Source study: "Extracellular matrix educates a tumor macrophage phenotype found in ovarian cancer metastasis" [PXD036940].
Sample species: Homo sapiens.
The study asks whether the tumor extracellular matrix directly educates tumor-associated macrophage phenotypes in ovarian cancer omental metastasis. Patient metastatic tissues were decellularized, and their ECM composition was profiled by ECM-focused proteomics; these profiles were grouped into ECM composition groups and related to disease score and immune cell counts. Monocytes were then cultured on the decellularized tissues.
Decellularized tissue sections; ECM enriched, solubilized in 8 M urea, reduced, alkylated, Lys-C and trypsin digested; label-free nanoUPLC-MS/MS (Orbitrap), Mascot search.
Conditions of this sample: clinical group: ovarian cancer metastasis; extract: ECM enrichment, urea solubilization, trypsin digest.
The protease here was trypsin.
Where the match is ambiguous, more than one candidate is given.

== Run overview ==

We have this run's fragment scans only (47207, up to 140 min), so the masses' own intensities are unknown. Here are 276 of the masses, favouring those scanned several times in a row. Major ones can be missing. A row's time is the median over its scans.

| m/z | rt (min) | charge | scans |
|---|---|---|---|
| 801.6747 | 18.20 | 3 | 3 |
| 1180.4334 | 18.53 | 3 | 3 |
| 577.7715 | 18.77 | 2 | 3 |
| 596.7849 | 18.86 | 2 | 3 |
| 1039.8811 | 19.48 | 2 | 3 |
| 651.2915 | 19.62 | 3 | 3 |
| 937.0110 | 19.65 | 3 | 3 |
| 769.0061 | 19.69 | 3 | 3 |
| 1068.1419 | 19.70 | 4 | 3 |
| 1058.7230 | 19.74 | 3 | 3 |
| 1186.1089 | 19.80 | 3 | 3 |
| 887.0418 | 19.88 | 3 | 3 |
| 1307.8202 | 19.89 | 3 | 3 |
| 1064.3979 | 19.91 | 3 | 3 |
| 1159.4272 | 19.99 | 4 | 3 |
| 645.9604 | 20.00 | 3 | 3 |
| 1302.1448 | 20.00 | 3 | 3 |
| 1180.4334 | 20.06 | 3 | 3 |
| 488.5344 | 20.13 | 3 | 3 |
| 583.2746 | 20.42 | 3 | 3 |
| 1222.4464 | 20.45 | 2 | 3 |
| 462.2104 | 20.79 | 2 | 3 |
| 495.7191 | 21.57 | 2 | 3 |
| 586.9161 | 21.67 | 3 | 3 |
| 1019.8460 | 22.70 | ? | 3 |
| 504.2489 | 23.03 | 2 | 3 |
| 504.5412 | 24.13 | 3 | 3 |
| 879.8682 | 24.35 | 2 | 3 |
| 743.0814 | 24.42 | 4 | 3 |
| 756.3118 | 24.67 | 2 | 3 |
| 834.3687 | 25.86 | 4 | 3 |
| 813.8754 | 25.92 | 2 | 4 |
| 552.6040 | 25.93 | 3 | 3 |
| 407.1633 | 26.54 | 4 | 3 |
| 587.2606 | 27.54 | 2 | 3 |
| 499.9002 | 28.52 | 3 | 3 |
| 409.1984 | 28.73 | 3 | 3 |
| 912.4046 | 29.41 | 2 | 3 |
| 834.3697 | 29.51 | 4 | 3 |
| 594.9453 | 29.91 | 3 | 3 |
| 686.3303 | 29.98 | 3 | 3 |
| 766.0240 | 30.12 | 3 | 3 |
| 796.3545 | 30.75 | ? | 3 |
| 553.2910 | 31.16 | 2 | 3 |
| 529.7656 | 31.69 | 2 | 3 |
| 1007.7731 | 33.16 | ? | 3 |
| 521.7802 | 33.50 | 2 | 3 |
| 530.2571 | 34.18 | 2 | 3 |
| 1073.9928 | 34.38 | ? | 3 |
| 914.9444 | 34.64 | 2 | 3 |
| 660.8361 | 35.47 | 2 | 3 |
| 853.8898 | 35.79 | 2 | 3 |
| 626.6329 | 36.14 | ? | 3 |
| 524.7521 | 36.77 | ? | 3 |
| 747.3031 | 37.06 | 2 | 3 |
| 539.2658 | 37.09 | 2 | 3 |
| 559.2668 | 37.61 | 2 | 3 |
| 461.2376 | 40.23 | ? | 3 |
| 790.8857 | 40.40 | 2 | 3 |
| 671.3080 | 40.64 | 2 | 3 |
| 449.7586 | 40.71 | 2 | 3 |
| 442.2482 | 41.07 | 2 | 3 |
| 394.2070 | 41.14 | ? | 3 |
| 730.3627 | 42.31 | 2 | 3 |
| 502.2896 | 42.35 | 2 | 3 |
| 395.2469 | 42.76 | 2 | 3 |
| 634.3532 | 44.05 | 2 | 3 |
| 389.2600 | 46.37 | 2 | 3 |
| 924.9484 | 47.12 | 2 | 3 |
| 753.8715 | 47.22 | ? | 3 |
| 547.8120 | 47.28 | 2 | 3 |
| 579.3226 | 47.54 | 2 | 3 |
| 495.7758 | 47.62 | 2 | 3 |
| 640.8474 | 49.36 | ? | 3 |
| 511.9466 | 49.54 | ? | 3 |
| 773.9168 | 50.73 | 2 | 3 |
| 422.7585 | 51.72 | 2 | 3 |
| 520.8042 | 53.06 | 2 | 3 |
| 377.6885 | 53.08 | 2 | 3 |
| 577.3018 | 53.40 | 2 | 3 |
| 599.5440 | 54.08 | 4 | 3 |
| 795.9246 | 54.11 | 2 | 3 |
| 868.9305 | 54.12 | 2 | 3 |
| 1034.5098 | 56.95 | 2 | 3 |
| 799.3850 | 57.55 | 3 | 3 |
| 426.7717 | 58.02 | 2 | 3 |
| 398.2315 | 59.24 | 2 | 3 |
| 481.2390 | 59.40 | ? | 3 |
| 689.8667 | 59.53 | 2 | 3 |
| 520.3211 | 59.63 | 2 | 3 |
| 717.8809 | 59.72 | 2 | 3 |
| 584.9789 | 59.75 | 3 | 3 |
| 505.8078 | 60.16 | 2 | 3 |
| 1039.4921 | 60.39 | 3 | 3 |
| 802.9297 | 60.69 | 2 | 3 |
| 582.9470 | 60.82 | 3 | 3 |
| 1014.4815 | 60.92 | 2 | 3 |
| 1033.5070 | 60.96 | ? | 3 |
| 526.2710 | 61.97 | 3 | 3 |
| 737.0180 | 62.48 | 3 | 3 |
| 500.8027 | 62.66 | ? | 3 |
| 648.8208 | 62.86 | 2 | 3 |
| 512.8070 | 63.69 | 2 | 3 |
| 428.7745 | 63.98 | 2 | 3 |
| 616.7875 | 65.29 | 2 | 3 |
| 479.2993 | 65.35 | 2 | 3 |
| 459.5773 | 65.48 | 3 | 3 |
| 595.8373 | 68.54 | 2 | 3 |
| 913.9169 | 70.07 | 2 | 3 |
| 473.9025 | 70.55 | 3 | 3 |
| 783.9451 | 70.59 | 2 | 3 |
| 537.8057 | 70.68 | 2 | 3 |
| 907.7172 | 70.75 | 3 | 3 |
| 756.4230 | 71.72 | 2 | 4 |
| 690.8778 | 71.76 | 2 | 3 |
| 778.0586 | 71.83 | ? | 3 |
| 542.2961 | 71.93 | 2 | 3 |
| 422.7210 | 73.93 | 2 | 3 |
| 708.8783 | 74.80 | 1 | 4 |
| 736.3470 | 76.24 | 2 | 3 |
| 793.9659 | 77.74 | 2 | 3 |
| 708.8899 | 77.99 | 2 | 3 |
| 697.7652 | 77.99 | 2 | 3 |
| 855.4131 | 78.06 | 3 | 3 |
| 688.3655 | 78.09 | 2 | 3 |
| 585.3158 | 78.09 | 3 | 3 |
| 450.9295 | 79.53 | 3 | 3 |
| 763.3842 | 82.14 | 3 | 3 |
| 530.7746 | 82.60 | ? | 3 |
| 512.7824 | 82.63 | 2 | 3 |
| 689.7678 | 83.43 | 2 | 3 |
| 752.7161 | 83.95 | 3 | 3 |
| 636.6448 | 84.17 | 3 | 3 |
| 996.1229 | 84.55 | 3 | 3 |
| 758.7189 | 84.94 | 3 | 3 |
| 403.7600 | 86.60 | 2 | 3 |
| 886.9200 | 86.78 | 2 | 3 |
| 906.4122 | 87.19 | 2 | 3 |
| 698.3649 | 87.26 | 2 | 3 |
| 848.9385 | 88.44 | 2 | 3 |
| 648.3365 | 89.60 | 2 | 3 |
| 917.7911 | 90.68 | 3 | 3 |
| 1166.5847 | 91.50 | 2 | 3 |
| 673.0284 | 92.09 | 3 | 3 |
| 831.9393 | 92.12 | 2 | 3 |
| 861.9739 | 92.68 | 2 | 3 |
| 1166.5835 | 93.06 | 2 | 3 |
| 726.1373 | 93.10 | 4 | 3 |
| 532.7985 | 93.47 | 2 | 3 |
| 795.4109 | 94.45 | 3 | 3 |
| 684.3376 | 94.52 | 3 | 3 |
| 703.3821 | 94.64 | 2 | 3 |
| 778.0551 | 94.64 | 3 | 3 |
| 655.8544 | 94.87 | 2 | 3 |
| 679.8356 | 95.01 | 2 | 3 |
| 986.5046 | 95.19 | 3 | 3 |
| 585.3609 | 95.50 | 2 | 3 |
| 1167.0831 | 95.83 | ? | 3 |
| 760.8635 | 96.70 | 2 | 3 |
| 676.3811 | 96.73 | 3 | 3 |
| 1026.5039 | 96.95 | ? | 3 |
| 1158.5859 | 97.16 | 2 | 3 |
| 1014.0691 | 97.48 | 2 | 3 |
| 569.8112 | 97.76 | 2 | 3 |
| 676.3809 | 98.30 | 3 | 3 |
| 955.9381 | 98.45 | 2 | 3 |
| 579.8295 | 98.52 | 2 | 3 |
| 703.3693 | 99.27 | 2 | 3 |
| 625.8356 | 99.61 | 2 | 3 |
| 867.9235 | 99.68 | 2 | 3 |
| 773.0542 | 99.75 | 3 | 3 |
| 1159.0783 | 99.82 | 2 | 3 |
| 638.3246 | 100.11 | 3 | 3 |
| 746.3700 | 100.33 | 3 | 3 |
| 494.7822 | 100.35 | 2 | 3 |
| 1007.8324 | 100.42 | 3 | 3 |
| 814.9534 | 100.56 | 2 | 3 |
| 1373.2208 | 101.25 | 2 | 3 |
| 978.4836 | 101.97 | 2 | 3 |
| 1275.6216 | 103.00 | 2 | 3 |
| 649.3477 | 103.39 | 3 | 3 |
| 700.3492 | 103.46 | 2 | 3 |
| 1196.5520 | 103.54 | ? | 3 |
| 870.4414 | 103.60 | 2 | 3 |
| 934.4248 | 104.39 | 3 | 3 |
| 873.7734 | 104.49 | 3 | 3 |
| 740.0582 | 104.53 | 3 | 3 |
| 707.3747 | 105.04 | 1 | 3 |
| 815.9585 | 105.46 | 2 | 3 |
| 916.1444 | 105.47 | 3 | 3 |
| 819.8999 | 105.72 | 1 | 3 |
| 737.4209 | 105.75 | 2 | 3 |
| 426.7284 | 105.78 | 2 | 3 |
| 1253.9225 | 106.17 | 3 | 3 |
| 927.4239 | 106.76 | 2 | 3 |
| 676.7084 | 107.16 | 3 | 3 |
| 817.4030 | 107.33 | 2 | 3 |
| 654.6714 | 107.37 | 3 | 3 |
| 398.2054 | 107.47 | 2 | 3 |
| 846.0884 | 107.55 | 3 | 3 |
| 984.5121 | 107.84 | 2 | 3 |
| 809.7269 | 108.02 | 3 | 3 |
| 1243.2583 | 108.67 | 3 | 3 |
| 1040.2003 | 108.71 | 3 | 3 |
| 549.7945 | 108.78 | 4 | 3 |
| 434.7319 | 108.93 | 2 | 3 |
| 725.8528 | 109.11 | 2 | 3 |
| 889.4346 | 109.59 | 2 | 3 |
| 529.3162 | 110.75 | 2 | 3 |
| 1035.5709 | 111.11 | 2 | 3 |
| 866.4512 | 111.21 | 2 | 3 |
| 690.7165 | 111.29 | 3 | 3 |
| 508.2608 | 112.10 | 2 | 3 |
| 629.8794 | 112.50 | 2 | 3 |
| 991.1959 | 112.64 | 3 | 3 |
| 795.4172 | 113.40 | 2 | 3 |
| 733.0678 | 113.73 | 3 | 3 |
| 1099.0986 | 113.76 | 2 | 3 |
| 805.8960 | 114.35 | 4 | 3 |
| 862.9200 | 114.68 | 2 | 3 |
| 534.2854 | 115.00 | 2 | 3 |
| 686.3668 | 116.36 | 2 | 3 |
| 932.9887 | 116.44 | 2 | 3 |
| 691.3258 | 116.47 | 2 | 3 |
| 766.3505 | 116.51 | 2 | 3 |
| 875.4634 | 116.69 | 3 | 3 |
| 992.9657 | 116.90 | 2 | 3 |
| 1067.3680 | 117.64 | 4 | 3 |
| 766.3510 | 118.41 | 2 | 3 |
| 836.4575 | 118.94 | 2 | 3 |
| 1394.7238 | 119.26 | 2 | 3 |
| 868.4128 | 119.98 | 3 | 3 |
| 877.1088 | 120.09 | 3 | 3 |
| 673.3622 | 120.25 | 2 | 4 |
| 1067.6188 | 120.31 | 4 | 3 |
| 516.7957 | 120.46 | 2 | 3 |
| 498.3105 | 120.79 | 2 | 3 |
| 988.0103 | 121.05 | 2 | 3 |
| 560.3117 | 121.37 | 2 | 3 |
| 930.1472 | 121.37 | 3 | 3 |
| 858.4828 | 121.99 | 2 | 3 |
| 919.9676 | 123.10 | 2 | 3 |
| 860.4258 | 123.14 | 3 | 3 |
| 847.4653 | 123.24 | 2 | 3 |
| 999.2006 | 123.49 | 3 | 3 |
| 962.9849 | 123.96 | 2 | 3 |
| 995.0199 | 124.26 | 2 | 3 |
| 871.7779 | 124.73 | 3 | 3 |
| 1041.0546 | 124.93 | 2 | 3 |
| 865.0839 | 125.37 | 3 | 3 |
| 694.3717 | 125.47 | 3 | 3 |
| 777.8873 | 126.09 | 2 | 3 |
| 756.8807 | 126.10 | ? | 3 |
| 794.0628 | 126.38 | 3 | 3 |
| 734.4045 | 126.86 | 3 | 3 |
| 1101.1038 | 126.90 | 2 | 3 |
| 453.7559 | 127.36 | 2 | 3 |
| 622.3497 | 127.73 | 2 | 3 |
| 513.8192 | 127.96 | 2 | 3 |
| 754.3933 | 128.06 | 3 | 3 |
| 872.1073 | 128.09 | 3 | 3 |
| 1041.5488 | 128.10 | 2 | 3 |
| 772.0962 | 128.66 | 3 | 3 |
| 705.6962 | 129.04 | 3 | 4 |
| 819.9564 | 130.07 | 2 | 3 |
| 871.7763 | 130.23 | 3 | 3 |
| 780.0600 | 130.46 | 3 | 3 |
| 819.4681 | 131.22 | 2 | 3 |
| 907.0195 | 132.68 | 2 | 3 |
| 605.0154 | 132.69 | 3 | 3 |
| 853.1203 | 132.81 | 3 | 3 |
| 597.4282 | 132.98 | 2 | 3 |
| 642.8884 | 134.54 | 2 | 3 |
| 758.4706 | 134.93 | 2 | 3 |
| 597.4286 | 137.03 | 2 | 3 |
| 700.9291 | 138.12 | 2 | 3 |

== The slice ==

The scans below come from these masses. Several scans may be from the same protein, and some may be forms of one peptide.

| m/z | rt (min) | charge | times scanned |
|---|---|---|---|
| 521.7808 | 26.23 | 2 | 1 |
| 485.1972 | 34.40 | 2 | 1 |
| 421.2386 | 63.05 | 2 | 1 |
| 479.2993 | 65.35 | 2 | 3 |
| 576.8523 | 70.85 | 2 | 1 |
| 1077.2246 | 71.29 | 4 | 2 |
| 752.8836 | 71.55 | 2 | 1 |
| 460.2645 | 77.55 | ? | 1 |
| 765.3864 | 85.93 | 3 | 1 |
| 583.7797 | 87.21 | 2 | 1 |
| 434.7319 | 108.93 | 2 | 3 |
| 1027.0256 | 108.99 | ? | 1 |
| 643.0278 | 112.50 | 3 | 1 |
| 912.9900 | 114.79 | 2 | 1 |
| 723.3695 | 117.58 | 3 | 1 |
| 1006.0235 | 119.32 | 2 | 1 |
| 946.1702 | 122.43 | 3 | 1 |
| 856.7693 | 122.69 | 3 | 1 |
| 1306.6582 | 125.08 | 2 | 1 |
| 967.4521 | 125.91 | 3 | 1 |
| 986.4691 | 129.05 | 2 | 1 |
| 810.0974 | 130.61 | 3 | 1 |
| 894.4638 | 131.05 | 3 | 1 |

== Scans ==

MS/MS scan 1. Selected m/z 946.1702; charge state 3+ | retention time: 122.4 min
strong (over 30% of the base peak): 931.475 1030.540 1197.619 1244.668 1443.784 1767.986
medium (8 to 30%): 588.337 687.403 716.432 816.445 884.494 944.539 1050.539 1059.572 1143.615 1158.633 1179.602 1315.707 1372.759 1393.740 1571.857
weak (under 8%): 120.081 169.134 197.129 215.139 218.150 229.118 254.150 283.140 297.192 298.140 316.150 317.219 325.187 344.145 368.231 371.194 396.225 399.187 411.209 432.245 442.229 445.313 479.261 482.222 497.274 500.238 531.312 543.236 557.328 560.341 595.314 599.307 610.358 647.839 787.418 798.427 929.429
Assignment: KLDSLTTSFGFPVGAATLVDEVGVDVAK
Estimated probability: 0.99
Could also be: none found
Source protein: Trifunctional enzyme subunit alpha, mitochondrial (HADHA, P40939)
Annotated peaks:
120.081: immonium F
169.134: internal PV-CO
197.129: internal PV
215.139: internal LT
218.150: y2
229.118: internal LD
254.150: internal PVG
298.140: internal LDS-H2O
316.150: internal LDS
317.219: y3
325.187: internal PVGA
344.145: internal VDE
371.194: internal VGVD
396.225: internal PVGAA
432.245: y4
497.274: b9++
531.312: y5
557.328: b5
588.337: y6
599.307: b11++
647.839: b12++
687.403: y7
798.427: y8-H2O
816.445: y8
931.475: y9
1030.540: y10
1050.539: b10
1143.615: y11
1179.602: b11-H2O
1197.619: b11
1244.668: y12
1315.707: y13
1393.740: b13
1443.784: y15

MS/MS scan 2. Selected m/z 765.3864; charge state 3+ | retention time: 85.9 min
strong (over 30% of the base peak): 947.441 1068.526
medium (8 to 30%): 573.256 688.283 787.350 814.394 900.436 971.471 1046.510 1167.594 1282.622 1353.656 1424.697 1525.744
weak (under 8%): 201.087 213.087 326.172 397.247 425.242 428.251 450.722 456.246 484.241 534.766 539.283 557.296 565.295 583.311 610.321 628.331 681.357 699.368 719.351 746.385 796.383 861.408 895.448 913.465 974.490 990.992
Assignment: EAIPTSGLTAADVPALVDTC[+57.0215]HR
Estimated probability: 0.99
Could also be: none found
Source protein: 1-acyl-sn-glycerol-3-phosphate acyltransferase beta (AGPAT2, O15120)
Annotated peaks:
201.087: b2
450.722: y7++
456.246: internal PTSGL
534.766: y9++
557.296: internal PTSGLT
573.256: y4
688.283: y5
787.350: y6
900.436: y7
971.471: y8
990.992: y19++
1068.526: y9
1167.594: y10
1282.622: y11
1353.656: y12
1424.697: y13
1525.744: y14

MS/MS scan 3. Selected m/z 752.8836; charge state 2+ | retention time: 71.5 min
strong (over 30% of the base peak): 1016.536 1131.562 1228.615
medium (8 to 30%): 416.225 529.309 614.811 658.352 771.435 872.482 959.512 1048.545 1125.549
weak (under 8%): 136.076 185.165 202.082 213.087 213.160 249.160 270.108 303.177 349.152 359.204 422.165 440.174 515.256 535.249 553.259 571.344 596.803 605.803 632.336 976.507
Assignment: YLPDGSTIEIGPSR
Estimated probability: 0.99
Could also be: none found
Source protein: Alpha-centractin (ACTR1A, P61163)
Annotated peaks:
136.076: immonium Y
213.087: internal PD
249.160: a2
270.108: internal PDG
359.204: y3
416.225: y4
529.309: y5
605.803: y12-H2O++
614.811: y12++
658.352: y6
771.435: y7
872.482: y8
959.512: y9
1016.536: y10
1131.562: y11
1228.615: y12

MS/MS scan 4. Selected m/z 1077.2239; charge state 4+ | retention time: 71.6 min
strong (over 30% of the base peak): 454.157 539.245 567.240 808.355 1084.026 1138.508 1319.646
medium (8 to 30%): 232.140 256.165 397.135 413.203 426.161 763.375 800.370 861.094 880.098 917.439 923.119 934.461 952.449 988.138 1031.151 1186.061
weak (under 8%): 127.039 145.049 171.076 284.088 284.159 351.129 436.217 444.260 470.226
Assignment: no peptide assigned

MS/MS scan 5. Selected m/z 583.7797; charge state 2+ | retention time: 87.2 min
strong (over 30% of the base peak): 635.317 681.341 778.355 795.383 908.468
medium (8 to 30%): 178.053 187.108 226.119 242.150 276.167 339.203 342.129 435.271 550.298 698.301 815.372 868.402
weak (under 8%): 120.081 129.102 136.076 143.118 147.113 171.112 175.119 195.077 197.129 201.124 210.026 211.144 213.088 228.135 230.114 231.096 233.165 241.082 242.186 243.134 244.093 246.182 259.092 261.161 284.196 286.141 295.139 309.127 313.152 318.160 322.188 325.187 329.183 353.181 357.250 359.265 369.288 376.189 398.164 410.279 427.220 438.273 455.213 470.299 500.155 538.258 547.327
Assignment: not identified

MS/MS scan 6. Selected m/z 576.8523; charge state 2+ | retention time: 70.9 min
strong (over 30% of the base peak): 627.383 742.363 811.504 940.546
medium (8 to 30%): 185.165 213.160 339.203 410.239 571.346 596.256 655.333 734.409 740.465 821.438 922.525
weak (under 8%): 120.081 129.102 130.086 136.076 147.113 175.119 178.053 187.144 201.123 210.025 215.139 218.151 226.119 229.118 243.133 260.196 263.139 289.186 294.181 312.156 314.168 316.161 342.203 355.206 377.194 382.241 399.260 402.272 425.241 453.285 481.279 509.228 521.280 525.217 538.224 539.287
Assignment: VLEALPQIAAK
Estimated probability: 0.99
Could also be: none found
Source protein: Flotillin-2 (FLOT2, Q14254)
Annotated peaks:
129.102: y1-H2O
130.086: y1-NH3
147.113: y1
185.165: a2
201.123: y2-NH3
213.160: b2
215.139: internal LE-CO
218.151: y2
226.119: internal PQ
243.133: internal LE
289.186: y3
314.168: internal LEA
339.203: internal LPQ
342.203: b3
402.272: y4
410.239: internal ALPQ
481.279: internal PQIAA
627.383: y6
734.409: b7-NH3
740.465: y7
811.504: y8
940.546: y9

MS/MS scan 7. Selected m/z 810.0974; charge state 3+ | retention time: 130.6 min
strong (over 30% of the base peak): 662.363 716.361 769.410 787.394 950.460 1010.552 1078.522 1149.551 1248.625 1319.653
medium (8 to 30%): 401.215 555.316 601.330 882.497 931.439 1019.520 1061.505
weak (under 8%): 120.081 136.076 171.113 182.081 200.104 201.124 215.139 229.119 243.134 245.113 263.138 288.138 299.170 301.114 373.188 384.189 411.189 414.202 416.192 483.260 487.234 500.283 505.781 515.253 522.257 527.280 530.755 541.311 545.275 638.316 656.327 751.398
Assignment: LEIGQDLIQVAVAQYADTVRPE
Estimated probability: 0.99
Could also be: none found
Source protein: Collagen alpha-3(VI) chain (COL6A3, P12111)
Annotated peaks:
136.076: immonium Y
171.113: internal IG
200.104: internal AQ
201.124: internal TV
215.139: a2
229.119: internal DL
243.134: b2
245.113: y2
299.170: internal IGQ
301.114: internal GQD
384.189: y3-NH3
401.215: y3
414.202: internal IGQD
483.260: y4-NH3
500.283: y4
530.755: y9-H2O++
601.330: y5
638.316: b6-H2O
656.327: b6
716.361: y6
751.398: b7-H2O
769.410: b7
787.394: y7
882.497: b8
950.460: y8
1010.552: b9
1078.522: y9
1149.551: y10
1248.625: y11
1319.653: y12

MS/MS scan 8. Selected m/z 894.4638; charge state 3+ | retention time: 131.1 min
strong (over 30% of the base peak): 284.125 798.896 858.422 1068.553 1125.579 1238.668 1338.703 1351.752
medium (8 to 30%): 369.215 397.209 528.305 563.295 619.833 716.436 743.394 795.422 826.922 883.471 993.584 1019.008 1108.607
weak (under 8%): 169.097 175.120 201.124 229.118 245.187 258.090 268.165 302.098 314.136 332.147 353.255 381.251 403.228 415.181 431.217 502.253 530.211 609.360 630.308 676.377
Assignment: GHHVAQLDPLGILDADLDSSVPADII
Estimated probability: 0.99
Could also be: none found
Source protein: 2-oxoglutarate dehydrogenase complex component E1 (OGDH, Q02218)
Annotated peaks:
169.097: internal PA
201.124: internal LD-CO
229.118: internal LD
245.187: y2
268.165: internal PLG
284.125: internal PAD
302.098: internal DAD
314.136: b3-H2O
332.147: b3
381.251: internal PLGI
397.209: internal PADI
415.181: internal LDAD
431.217: b4
502.253: b5
528.305: y5
563.295: b11++
609.360: y6-H2O
619.833: b12++
630.308: b6
676.377: b13++
743.394: b7
826.922: b16++
858.422: b8
883.471: b17++
1019.008: b20-H2O++
1068.553: b10
1125.579: b11
1238.668: b12
1351.752: b13

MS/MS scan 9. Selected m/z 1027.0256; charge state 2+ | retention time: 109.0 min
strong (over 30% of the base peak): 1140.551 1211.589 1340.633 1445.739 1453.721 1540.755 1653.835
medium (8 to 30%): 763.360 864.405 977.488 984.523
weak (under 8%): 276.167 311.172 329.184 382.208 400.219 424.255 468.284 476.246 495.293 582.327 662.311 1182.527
Assignment: ASLGALSLEAYLTTGEAETR
Estimated probability: 0.99
Could also be: none found
Source protein: Acetyl-CoA carboxylase 2 (ACACB, O00763)
Annotated peaks:
276.167: y2
311.172: b4-H2O
329.184: b4
382.208: b5-H2O
400.219: b5
476.246: y4
495.293: b6-H2O
582.327: b7-H2O
662.311: y6
763.360: y7
864.405: y8
977.488: y9
1140.551: y10
1211.589: y11
1340.633: y12
1453.721: y13
1540.755: y14
1653.835: y15

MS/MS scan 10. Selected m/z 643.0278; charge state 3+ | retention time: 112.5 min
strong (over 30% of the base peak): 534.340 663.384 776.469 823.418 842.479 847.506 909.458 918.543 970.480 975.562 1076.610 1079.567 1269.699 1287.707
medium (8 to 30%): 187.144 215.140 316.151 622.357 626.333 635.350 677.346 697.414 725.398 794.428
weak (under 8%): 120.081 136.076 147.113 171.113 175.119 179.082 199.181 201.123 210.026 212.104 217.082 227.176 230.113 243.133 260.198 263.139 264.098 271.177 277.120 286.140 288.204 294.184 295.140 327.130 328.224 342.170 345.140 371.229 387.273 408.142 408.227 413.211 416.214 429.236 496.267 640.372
Assignment: TLLGGPTPNTGAALEFVLR
Estimated probability: 0.99
Could also be: none found
Source protein: Collagen alpha-3(VI) chain (COL6A3, P12111)
Annotated peaks:
120.081: immonium F
171.113: internal LG
175.119: y1
187.144: a2
199.181: internal LL-CO
212.104: internal PN
215.140: b2
227.176: internal LL
230.113: internal TGA
243.133: internal LE
271.177: y2-NH3
277.120: internal EF
288.204: y2
328.224: b3
387.273: y3
534.340: y4
622.357: b7-H2O
635.350: y12-H2O++
640.372: b7
663.384: y5
776.469: y6
847.506: y7
918.543: y8
975.562: y9
1076.610: y10
1269.699: y12-H2O
1287.707: y12

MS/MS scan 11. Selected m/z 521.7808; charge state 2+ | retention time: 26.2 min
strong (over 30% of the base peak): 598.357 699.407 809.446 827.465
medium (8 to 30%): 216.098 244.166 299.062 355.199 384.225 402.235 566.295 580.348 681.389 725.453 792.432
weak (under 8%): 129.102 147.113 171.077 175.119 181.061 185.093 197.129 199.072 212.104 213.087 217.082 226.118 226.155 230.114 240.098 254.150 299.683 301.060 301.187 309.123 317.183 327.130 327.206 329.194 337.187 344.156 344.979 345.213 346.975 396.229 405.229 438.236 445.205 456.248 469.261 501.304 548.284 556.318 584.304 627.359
Assignment: SQQTPVGTPK
Estimated probability: 0.99
Could also be: none found
Source protein: Paralemmin-1 (PALM, O75781)
Annotated peaks:
129.102: y1-H2O
147.113: y1
197.129: internal PV
199.072: b2-NH3
212.104: internal QT-H2O
216.098: b2
226.155: y2-H2O
230.114: internal QT
244.166: y2
254.150: internal PVG
299.683: y6++
327.130: b3-NH3
327.206: y3-H2O
344.156: b3
345.213: y3
355.199: internal TPVG
384.225: y4-H2O
402.235: y4
405.229: y8-H2O++
445.205: b4
469.261: y9-H2O++
501.304: y5
580.348: y6-H2O
598.357: y6
681.389: y7-H2O
699.407: y7
809.446: y8-H2O
827.465: y8

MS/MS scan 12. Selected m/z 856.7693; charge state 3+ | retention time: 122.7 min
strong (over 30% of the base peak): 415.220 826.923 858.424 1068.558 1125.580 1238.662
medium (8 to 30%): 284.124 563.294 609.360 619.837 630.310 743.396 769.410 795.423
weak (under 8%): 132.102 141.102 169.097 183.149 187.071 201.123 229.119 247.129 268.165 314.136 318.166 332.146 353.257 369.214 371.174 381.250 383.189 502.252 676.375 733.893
Relative to scan 8, this peptide measures about 113.08 Da lighter. The peaks in common include scan 8's b8, b10, b11, b11++, b12, b12++, b13++ and b16++. Moved by the same mass: scan 8's y2 to 132.102 (y1 here), y5 to 415.220 (y4 here).
Assignment: GHHVAQLDPLGILDADLDSSVPADI
Estimated probability: 0.99
Could also be: none found
Source protein: 2-oxoglutarate dehydrogenase complex component E1 (OGDH, Q02218)
Annotated peaks:
132.102: y1
141.102: internal PA-CO
169.097: internal PA
187.071: internal DA
229.119: y2-H2O
247.129: y2
268.165: internal PLG
284.124: internal PAD
314.136: b3-H2O
318.166: y3
332.146: b3
381.250: internal PLGI
383.189: internal DPLG
415.220: y4
502.252: b5
563.294: b11++
609.360: internal PLGILD
619.837: b12++
630.310: b6
676.375: b13++
733.893: b14++
743.396: b7
769.410: b15++
826.923: b16++
858.424: b8
1068.558: b10
1125.580: b11
1238.662: b12

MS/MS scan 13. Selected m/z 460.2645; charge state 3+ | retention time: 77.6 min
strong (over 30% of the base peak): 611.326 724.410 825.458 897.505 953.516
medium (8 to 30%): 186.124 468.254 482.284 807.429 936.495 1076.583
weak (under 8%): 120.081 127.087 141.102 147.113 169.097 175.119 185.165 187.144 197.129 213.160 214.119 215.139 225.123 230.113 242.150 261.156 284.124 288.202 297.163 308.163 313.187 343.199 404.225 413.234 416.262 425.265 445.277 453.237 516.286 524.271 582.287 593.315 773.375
Assignment: NVVLQTLEGHLR
Estimated probability: 0.99
Could also be: none found
Source protein: Flotillin-2 (FLOT2, Q14254)
Annotated peaks:
175.119: y1
185.165: internal VL-CO
186.124: a2
187.144: internal TL-CO
197.129: internal TL-H2O
213.160: internal VL
214.119: b2
215.139: internal TL
230.113: internal QT
242.150: internal LQ
288.202: y2
297.163: y5-H2O++
313.187: b3
343.199: internal LQT
404.225: y7-H2O++
413.234: y7++
425.265: y3
468.254: y8-H2O++
482.284: y4
593.315: y5-H2O
611.326: y5
724.410: y6
825.458: y7
897.505: b8
953.516: y8

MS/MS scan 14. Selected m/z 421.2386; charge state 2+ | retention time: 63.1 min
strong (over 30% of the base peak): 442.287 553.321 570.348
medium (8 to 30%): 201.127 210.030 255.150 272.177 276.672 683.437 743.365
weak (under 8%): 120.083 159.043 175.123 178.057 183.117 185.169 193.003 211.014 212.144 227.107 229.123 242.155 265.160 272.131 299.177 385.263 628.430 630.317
Assignment: RDLGQPR
Estimated probability: 0.90
Could also be: none found
Source protein: Collagen alpha-3(V) chain (COL5A3, P25940)
Annotated peaks:
175.123: y1
201.127: internal DL-CO
229.123: internal DL
255.150: y2-NH3
272.177: y2
299.177: internal LGQ
553.321: y5-NH3
570.348: y5

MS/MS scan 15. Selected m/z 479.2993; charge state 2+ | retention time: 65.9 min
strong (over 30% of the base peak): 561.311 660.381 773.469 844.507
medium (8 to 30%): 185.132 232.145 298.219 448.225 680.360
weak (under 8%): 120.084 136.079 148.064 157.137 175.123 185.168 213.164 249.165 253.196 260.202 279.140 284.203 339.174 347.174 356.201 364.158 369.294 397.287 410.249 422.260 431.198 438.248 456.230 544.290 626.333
Assignment: LALVC[+57.0215]ILR
Estimated probability: 0.98
Could also be: none found
Source protein: Ras-related GTP-binding protein C (RRAGC, Q9HB90)
Annotated peaks:
157.137: a2
175.123: y1
185.132: b2
185.168: internal LV-CO
213.164: internal LV
284.203: internal ALV
298.219: b3
369.294: a4
397.287: b4
544.290: y4-NH3
561.311: y4
660.381: y5
773.469: y6
844.507: y7

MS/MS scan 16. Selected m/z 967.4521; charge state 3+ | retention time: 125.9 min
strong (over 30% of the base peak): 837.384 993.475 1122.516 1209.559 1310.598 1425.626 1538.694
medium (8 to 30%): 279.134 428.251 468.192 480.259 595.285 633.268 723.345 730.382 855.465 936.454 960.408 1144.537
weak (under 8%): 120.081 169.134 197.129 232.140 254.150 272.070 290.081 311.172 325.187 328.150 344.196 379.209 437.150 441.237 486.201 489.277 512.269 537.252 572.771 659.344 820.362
Assignment: EC[+57.0215]PVFPTELAFALDTSEGVNQDTFGR
Estimated probability: 0.99
Could also be: none found
Source protein: Collagen alpha-3(VI) chain (COL6A3, P12111)
Annotated peaks:
120.081: immonium F
169.134: internal PV-CO
197.129: internal PV
232.140: y2
272.070: b2-H2O
290.081: b2
328.150: internal PTE
344.196: internal PVF
379.209: y3
441.237: internal PTEL
468.192: b4-H2O
480.259: y4
486.201: b4
512.269: internal PTELA
595.285: y5
633.268: b5
659.344: internal PTELAF
723.345: y6
820.362: y7-NH3
837.384: y7
936.454: y8
960.408: b8
993.475: y9
1122.516: y10
1144.537: b10
1209.559: y11
1310.598: y12
1425.626: y13
1538.694: y14

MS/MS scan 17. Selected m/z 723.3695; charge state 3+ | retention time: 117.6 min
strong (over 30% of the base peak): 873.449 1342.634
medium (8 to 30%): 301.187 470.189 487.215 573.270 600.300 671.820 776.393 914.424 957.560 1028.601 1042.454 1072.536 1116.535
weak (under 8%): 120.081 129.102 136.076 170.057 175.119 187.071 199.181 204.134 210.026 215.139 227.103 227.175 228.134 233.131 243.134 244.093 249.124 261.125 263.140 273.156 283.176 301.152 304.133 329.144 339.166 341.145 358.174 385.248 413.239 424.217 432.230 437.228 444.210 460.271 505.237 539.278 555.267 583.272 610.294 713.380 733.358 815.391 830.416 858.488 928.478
Assignment: [+43.0058]-SGLGELILPENEPGSSIMPGK
Estimated probability: 0.85
Could also be: none found
Source protein: Fumarate hydratase, mitochondrial (FH, P07954)
Annotated peaks:
129.102: y1-H2O
170.057: b2-H2O
187.071: internal GE
199.181: internal LI-CO
204.134: y2
215.139: internal EL-CO
227.103: internal PE
227.175: internal LI
228.134: internal GLG
243.134: internal EL
244.093: internal EN
273.156: y5++
283.176: y3-H2O
301.152: b3
301.187: y3
329.144: internal PGSS
341.145: internal PEN
358.174: b4
413.239: internal LGEL
432.230: y4
437.228: y9++
470.189: internal PENE
487.215: b5
573.270: internal PGSSIM
600.300: b6
671.820: y13++
713.380: b7
776.393: y8
873.449: y9
1116.535: y11
1342.634: y13

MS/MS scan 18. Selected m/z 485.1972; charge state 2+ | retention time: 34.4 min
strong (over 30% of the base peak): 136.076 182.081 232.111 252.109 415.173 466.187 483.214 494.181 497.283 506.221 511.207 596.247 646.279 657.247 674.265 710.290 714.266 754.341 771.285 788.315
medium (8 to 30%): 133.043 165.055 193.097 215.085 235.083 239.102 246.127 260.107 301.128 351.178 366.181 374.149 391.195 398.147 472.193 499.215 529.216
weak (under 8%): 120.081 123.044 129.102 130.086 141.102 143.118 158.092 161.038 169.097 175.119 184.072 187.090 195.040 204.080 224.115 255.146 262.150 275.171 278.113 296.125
Assignment: C[+57.0215]VNHYGGY
Estimated probability: 0.99
Could also be: none found
Source protein: EGF-containing fibulin-like extracellular matrix protein 1 (EFEMP1, Q12805)
Annotated peaks:
133.043: a1
136.076: immonium Y
182.081: y1
224.115: internal NH-CO
232.111: a2
239.102: y2
252.109: internal NH
260.107: b2
278.113: y3-H2O
296.125: y3
301.128: internal HY
351.178: internal VNH
374.149: b3
415.173: internal NHY
472.193: internal NHYG
483.214: a4
494.181: b4-NH3
511.207: b4
596.247: y5
657.247: b5-NH3
710.290: y6
714.266: b6-NH3
771.285: b7-NH3
788.315: b7

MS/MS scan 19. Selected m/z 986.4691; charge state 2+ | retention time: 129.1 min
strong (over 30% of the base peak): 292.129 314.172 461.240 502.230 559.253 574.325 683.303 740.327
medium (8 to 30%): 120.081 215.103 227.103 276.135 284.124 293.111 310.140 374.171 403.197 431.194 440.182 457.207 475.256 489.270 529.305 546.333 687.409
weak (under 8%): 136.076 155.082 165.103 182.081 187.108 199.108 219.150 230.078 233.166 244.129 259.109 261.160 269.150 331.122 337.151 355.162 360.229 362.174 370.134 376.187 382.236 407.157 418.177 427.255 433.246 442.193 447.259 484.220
Assignment: DVVFLIDGSQSAGPEFQY
Estimated probability: 0.99
Could also be: none found
Source protein: Collagen alpha-3(VI) chain (COL6A3, P12111)
Annotated peaks:
120.081: immonium F
136.076: immonium Y
155.082: internal GP
182.081: y1
187.108: a2
199.108: internal PE-CO
215.103: b2
227.103: internal PE
233.166: internal FL-CO
261.160: internal FL
276.135: internal FQ
284.124: internal GPE
292.129: y2-H2O
293.111: y2-NH3
310.140: y2
314.172: b3
355.162: internal AGPE
360.229: internal VFL
374.171: internal PEF
431.194: internal GPEF
433.246: a4
440.182: y3-NH3
457.207: y3
461.240: b4
489.270: internal FLID
502.230: internal PEFQ
546.333: a5
574.325: b5
683.303: y5
687.409: b6
740.327: y6

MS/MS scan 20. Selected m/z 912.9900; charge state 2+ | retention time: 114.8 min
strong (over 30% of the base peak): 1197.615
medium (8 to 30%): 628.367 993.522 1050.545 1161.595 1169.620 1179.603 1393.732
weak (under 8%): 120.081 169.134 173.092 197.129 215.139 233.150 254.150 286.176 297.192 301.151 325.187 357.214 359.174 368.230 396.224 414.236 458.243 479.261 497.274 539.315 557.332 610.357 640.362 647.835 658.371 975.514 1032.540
Relative to scan 1, this peptide measures about 1011.52 Da lighter. The peaks in common include that scan's b5, b9++, b10, b11, b12++ and b13. Shifted by that mass: that scan's y12 to 233.150 (y2 here).
Assignment: KLDSLTTSFGFPVGAATL
Estimated probability: 0.99
Could also be: none found
Source protein: Trifunctional enzyme subunit alpha, mitochondrial (HADHA, P40939)
Annotated peaks:
120.081: immonium F
169.134: internal PV-CO
173.092: internal AT
197.129: internal PV
215.139: y2-H2O
233.150: y2
254.150: internal PVG
286.176: y3-H2O
301.151: internal GAAT
325.187: internal PVGA
357.214: b3
396.224: internal PVGAA
414.236: y5-H2O
497.274: b9++
539.315: b5-H2O
557.332: b5
610.357: y7-H2O
628.367: y7
640.362: b6-H2O
647.835: b12++
658.371: b6
975.514: b9-H2O
993.522: b9
1032.540: b10-H2O
1050.545: b10
1169.620: a11
1179.603: b11-H2O
1197.615: b11
1393.732: b13

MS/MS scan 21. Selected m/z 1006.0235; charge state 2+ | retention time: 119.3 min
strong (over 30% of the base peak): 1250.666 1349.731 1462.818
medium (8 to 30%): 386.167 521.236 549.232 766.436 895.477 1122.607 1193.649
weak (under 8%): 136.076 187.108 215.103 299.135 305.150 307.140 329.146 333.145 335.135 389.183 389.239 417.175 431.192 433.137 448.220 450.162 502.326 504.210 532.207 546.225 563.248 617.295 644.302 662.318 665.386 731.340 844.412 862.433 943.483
Assignment: DVNGYIVGANIETYLLEK
Estimated probability: 0.99
Could also be: none found
Source protein: Myosin-9 (MYH9, P35579)
Annotated peaks:
136.076: immonium Y
187.108: a2
215.103: b2
329.146: b3
335.135: internal NGY
386.167: b4
389.239: y3
448.220: internal NGYI
502.326: y4
521.236: a5
532.207: b5-NH3
549.232: b5
644.302: b6-H2O
662.318: b6
665.386: y5
766.436: y6
895.477: y7
1122.607: y9
1193.649: y10
1250.666: y11
1349.731: y12
1462.818: y13

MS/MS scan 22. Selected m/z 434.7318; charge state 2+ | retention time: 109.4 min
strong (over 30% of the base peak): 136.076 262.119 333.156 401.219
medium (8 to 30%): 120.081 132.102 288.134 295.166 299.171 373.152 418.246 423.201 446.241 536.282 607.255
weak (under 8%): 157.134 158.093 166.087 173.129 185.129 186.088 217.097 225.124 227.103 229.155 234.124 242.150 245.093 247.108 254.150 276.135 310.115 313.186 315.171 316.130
Assignment: FNALQYL
Estimated probability: 0.98
Could also be: none found
Source protein: Lumican (LUM, P51884)
Annotated peaks:
120.081: immonium F
132.102: y1
136.076: immonium Y
157.134: internal AL-CO
158.093: internal NA-CO
185.129: internal AL
186.088: internal NA
234.124: a2
242.150: internal LQ
245.093: b2-NH3
262.119: b2
295.166: y2
299.171: internal NAL
313.186: internal ALQ
316.130: b3-NH3
333.156: b3
418.246: a4
446.241: b4

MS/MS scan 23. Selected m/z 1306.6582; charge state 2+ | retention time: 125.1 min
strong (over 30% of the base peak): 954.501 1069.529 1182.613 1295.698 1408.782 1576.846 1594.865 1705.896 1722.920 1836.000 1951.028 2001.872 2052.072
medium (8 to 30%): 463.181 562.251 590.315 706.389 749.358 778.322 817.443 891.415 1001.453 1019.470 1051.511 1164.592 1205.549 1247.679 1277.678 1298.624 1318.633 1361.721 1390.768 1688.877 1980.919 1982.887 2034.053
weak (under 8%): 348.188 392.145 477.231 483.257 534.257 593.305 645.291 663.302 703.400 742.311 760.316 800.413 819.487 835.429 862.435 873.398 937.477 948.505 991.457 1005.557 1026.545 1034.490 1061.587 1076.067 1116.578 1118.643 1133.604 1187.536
Assignment: AFENVTDLQWLILDHNLLENSK
Estimated probability: 0.90
Could also be: none found
Source protein: Lumican (LUM, P51884)
Annotated peaks:
348.188: y3
477.231: y4
590.315: y5
645.291: b6-NH3
703.400: y6
760.316: b7-NH3
800.413: y7-NH3
817.443: y7
873.398: b8-NH3
937.477: y8-NH3
954.501: y8
1001.453: b9-NH3
1026.545: y17++
1051.511: y9-H2O
1069.529: y9
1164.592: y10-H2O
1182.613: y10
1187.536: b10-NH3
1277.678: y11-H2O
1295.698: y11
1390.768: y12-H2O
1408.782: y12
1576.846: y13-H2O
1594.865: y13
1705.896: y14-NH3
1722.920: y14
1836.000: y15
1951.028: y16
2034.053: y17-H2O
2052.072: y17

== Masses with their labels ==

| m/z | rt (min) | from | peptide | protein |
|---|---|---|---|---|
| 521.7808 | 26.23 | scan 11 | SQQTPVGTPK | PALM |
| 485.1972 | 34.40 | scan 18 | C[+57.0215]VNHYGGY | EFEMP1 |
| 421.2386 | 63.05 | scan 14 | RDLGQPR | COL5A3 |
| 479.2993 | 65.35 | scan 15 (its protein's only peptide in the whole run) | LALVC[+57.0215]ILR | RRAGC (rests on one peptide) |
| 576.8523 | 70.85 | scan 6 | VLEALPQIAAK | FLOT2 |
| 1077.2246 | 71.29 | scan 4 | unknown | - |
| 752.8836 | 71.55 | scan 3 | YLPDGSTIEIGPSR | ACTR1A |
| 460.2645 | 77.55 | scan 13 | NVVLQTLEGHLR | FLOT2 |
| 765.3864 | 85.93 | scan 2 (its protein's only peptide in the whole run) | EAIPTSGLTAADVPALVDTC[+57.0215]HR | AGPAT2 (rests on one peptide) |
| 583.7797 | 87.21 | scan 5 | unknown | - |
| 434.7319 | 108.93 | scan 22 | FNALQYL | LUM |
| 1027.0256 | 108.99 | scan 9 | ASLGALSLEAYLTTGEAETR | ACACB |
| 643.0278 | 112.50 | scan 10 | TLLGGPTPNTGAALEFVLR | COL6A3 |
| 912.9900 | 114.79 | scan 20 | KLDSLTTSFGFPVGAATL | HADHA |
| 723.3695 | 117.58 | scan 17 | [+43.0058]-SGLGELILPENEPGSSIMPGK | FH |
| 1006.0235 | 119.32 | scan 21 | DVNGYIVGANIETYLLEK | MYH9 |
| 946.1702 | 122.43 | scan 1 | KLDSLTTSFGFPVGAATLVDEVGVDVAK | HADHA |
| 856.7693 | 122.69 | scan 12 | GHHVAQLDPLGILDADLDSSVPADI | OGDH |
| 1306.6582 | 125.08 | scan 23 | AFENVTDLQWLILDHNLLENSK | LUM |
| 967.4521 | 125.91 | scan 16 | EC[+57.0215]PVFPTELAFALDTSEGVNQDTFGR | COL6A3 |
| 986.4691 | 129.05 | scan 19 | DVVFLIDGSQSAGPEFQY | COL6A3 |
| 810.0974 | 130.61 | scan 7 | LEIGQDLIQVAVAQYADTVRPE | COL6A3 |
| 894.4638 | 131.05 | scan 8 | GHHVAQLDPLGILDADLDSSVPADII | OGDH |

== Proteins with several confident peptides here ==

- Scans 1 and 20: 2 peptides of Trifunctional enzyme subunit alpha, mitochondrial (HADHA, P40939). These scans cover residues 570-597 of its 763 residues.
- Scans 6 and 13: 2 peptides of Flotillin-2 (FLOT2, Q14254). These scans cover residues 101-112 and 360-370 of its 428 residues.
- Scans 7, 10, 16 and 19: 4 peptides of Collagen alpha-3(VI) chain (COL6A3, P12111). These scans cover residues 475-496, 1099-1117, 1233-1250 and 2395-2420 of its 3177 residues.
- Scans 8 and 12: 2 peptides of 2-oxoglutarate dehydrogenase complex component E1 (OGDH, Q02218). These scans cover residues 141-166 of its 1023 residues.
- Scans 22 and 23: 2 peptides of Lumican (LUM, P51884). These scans cover residues 85-106 and 228-234 of its 338 residues.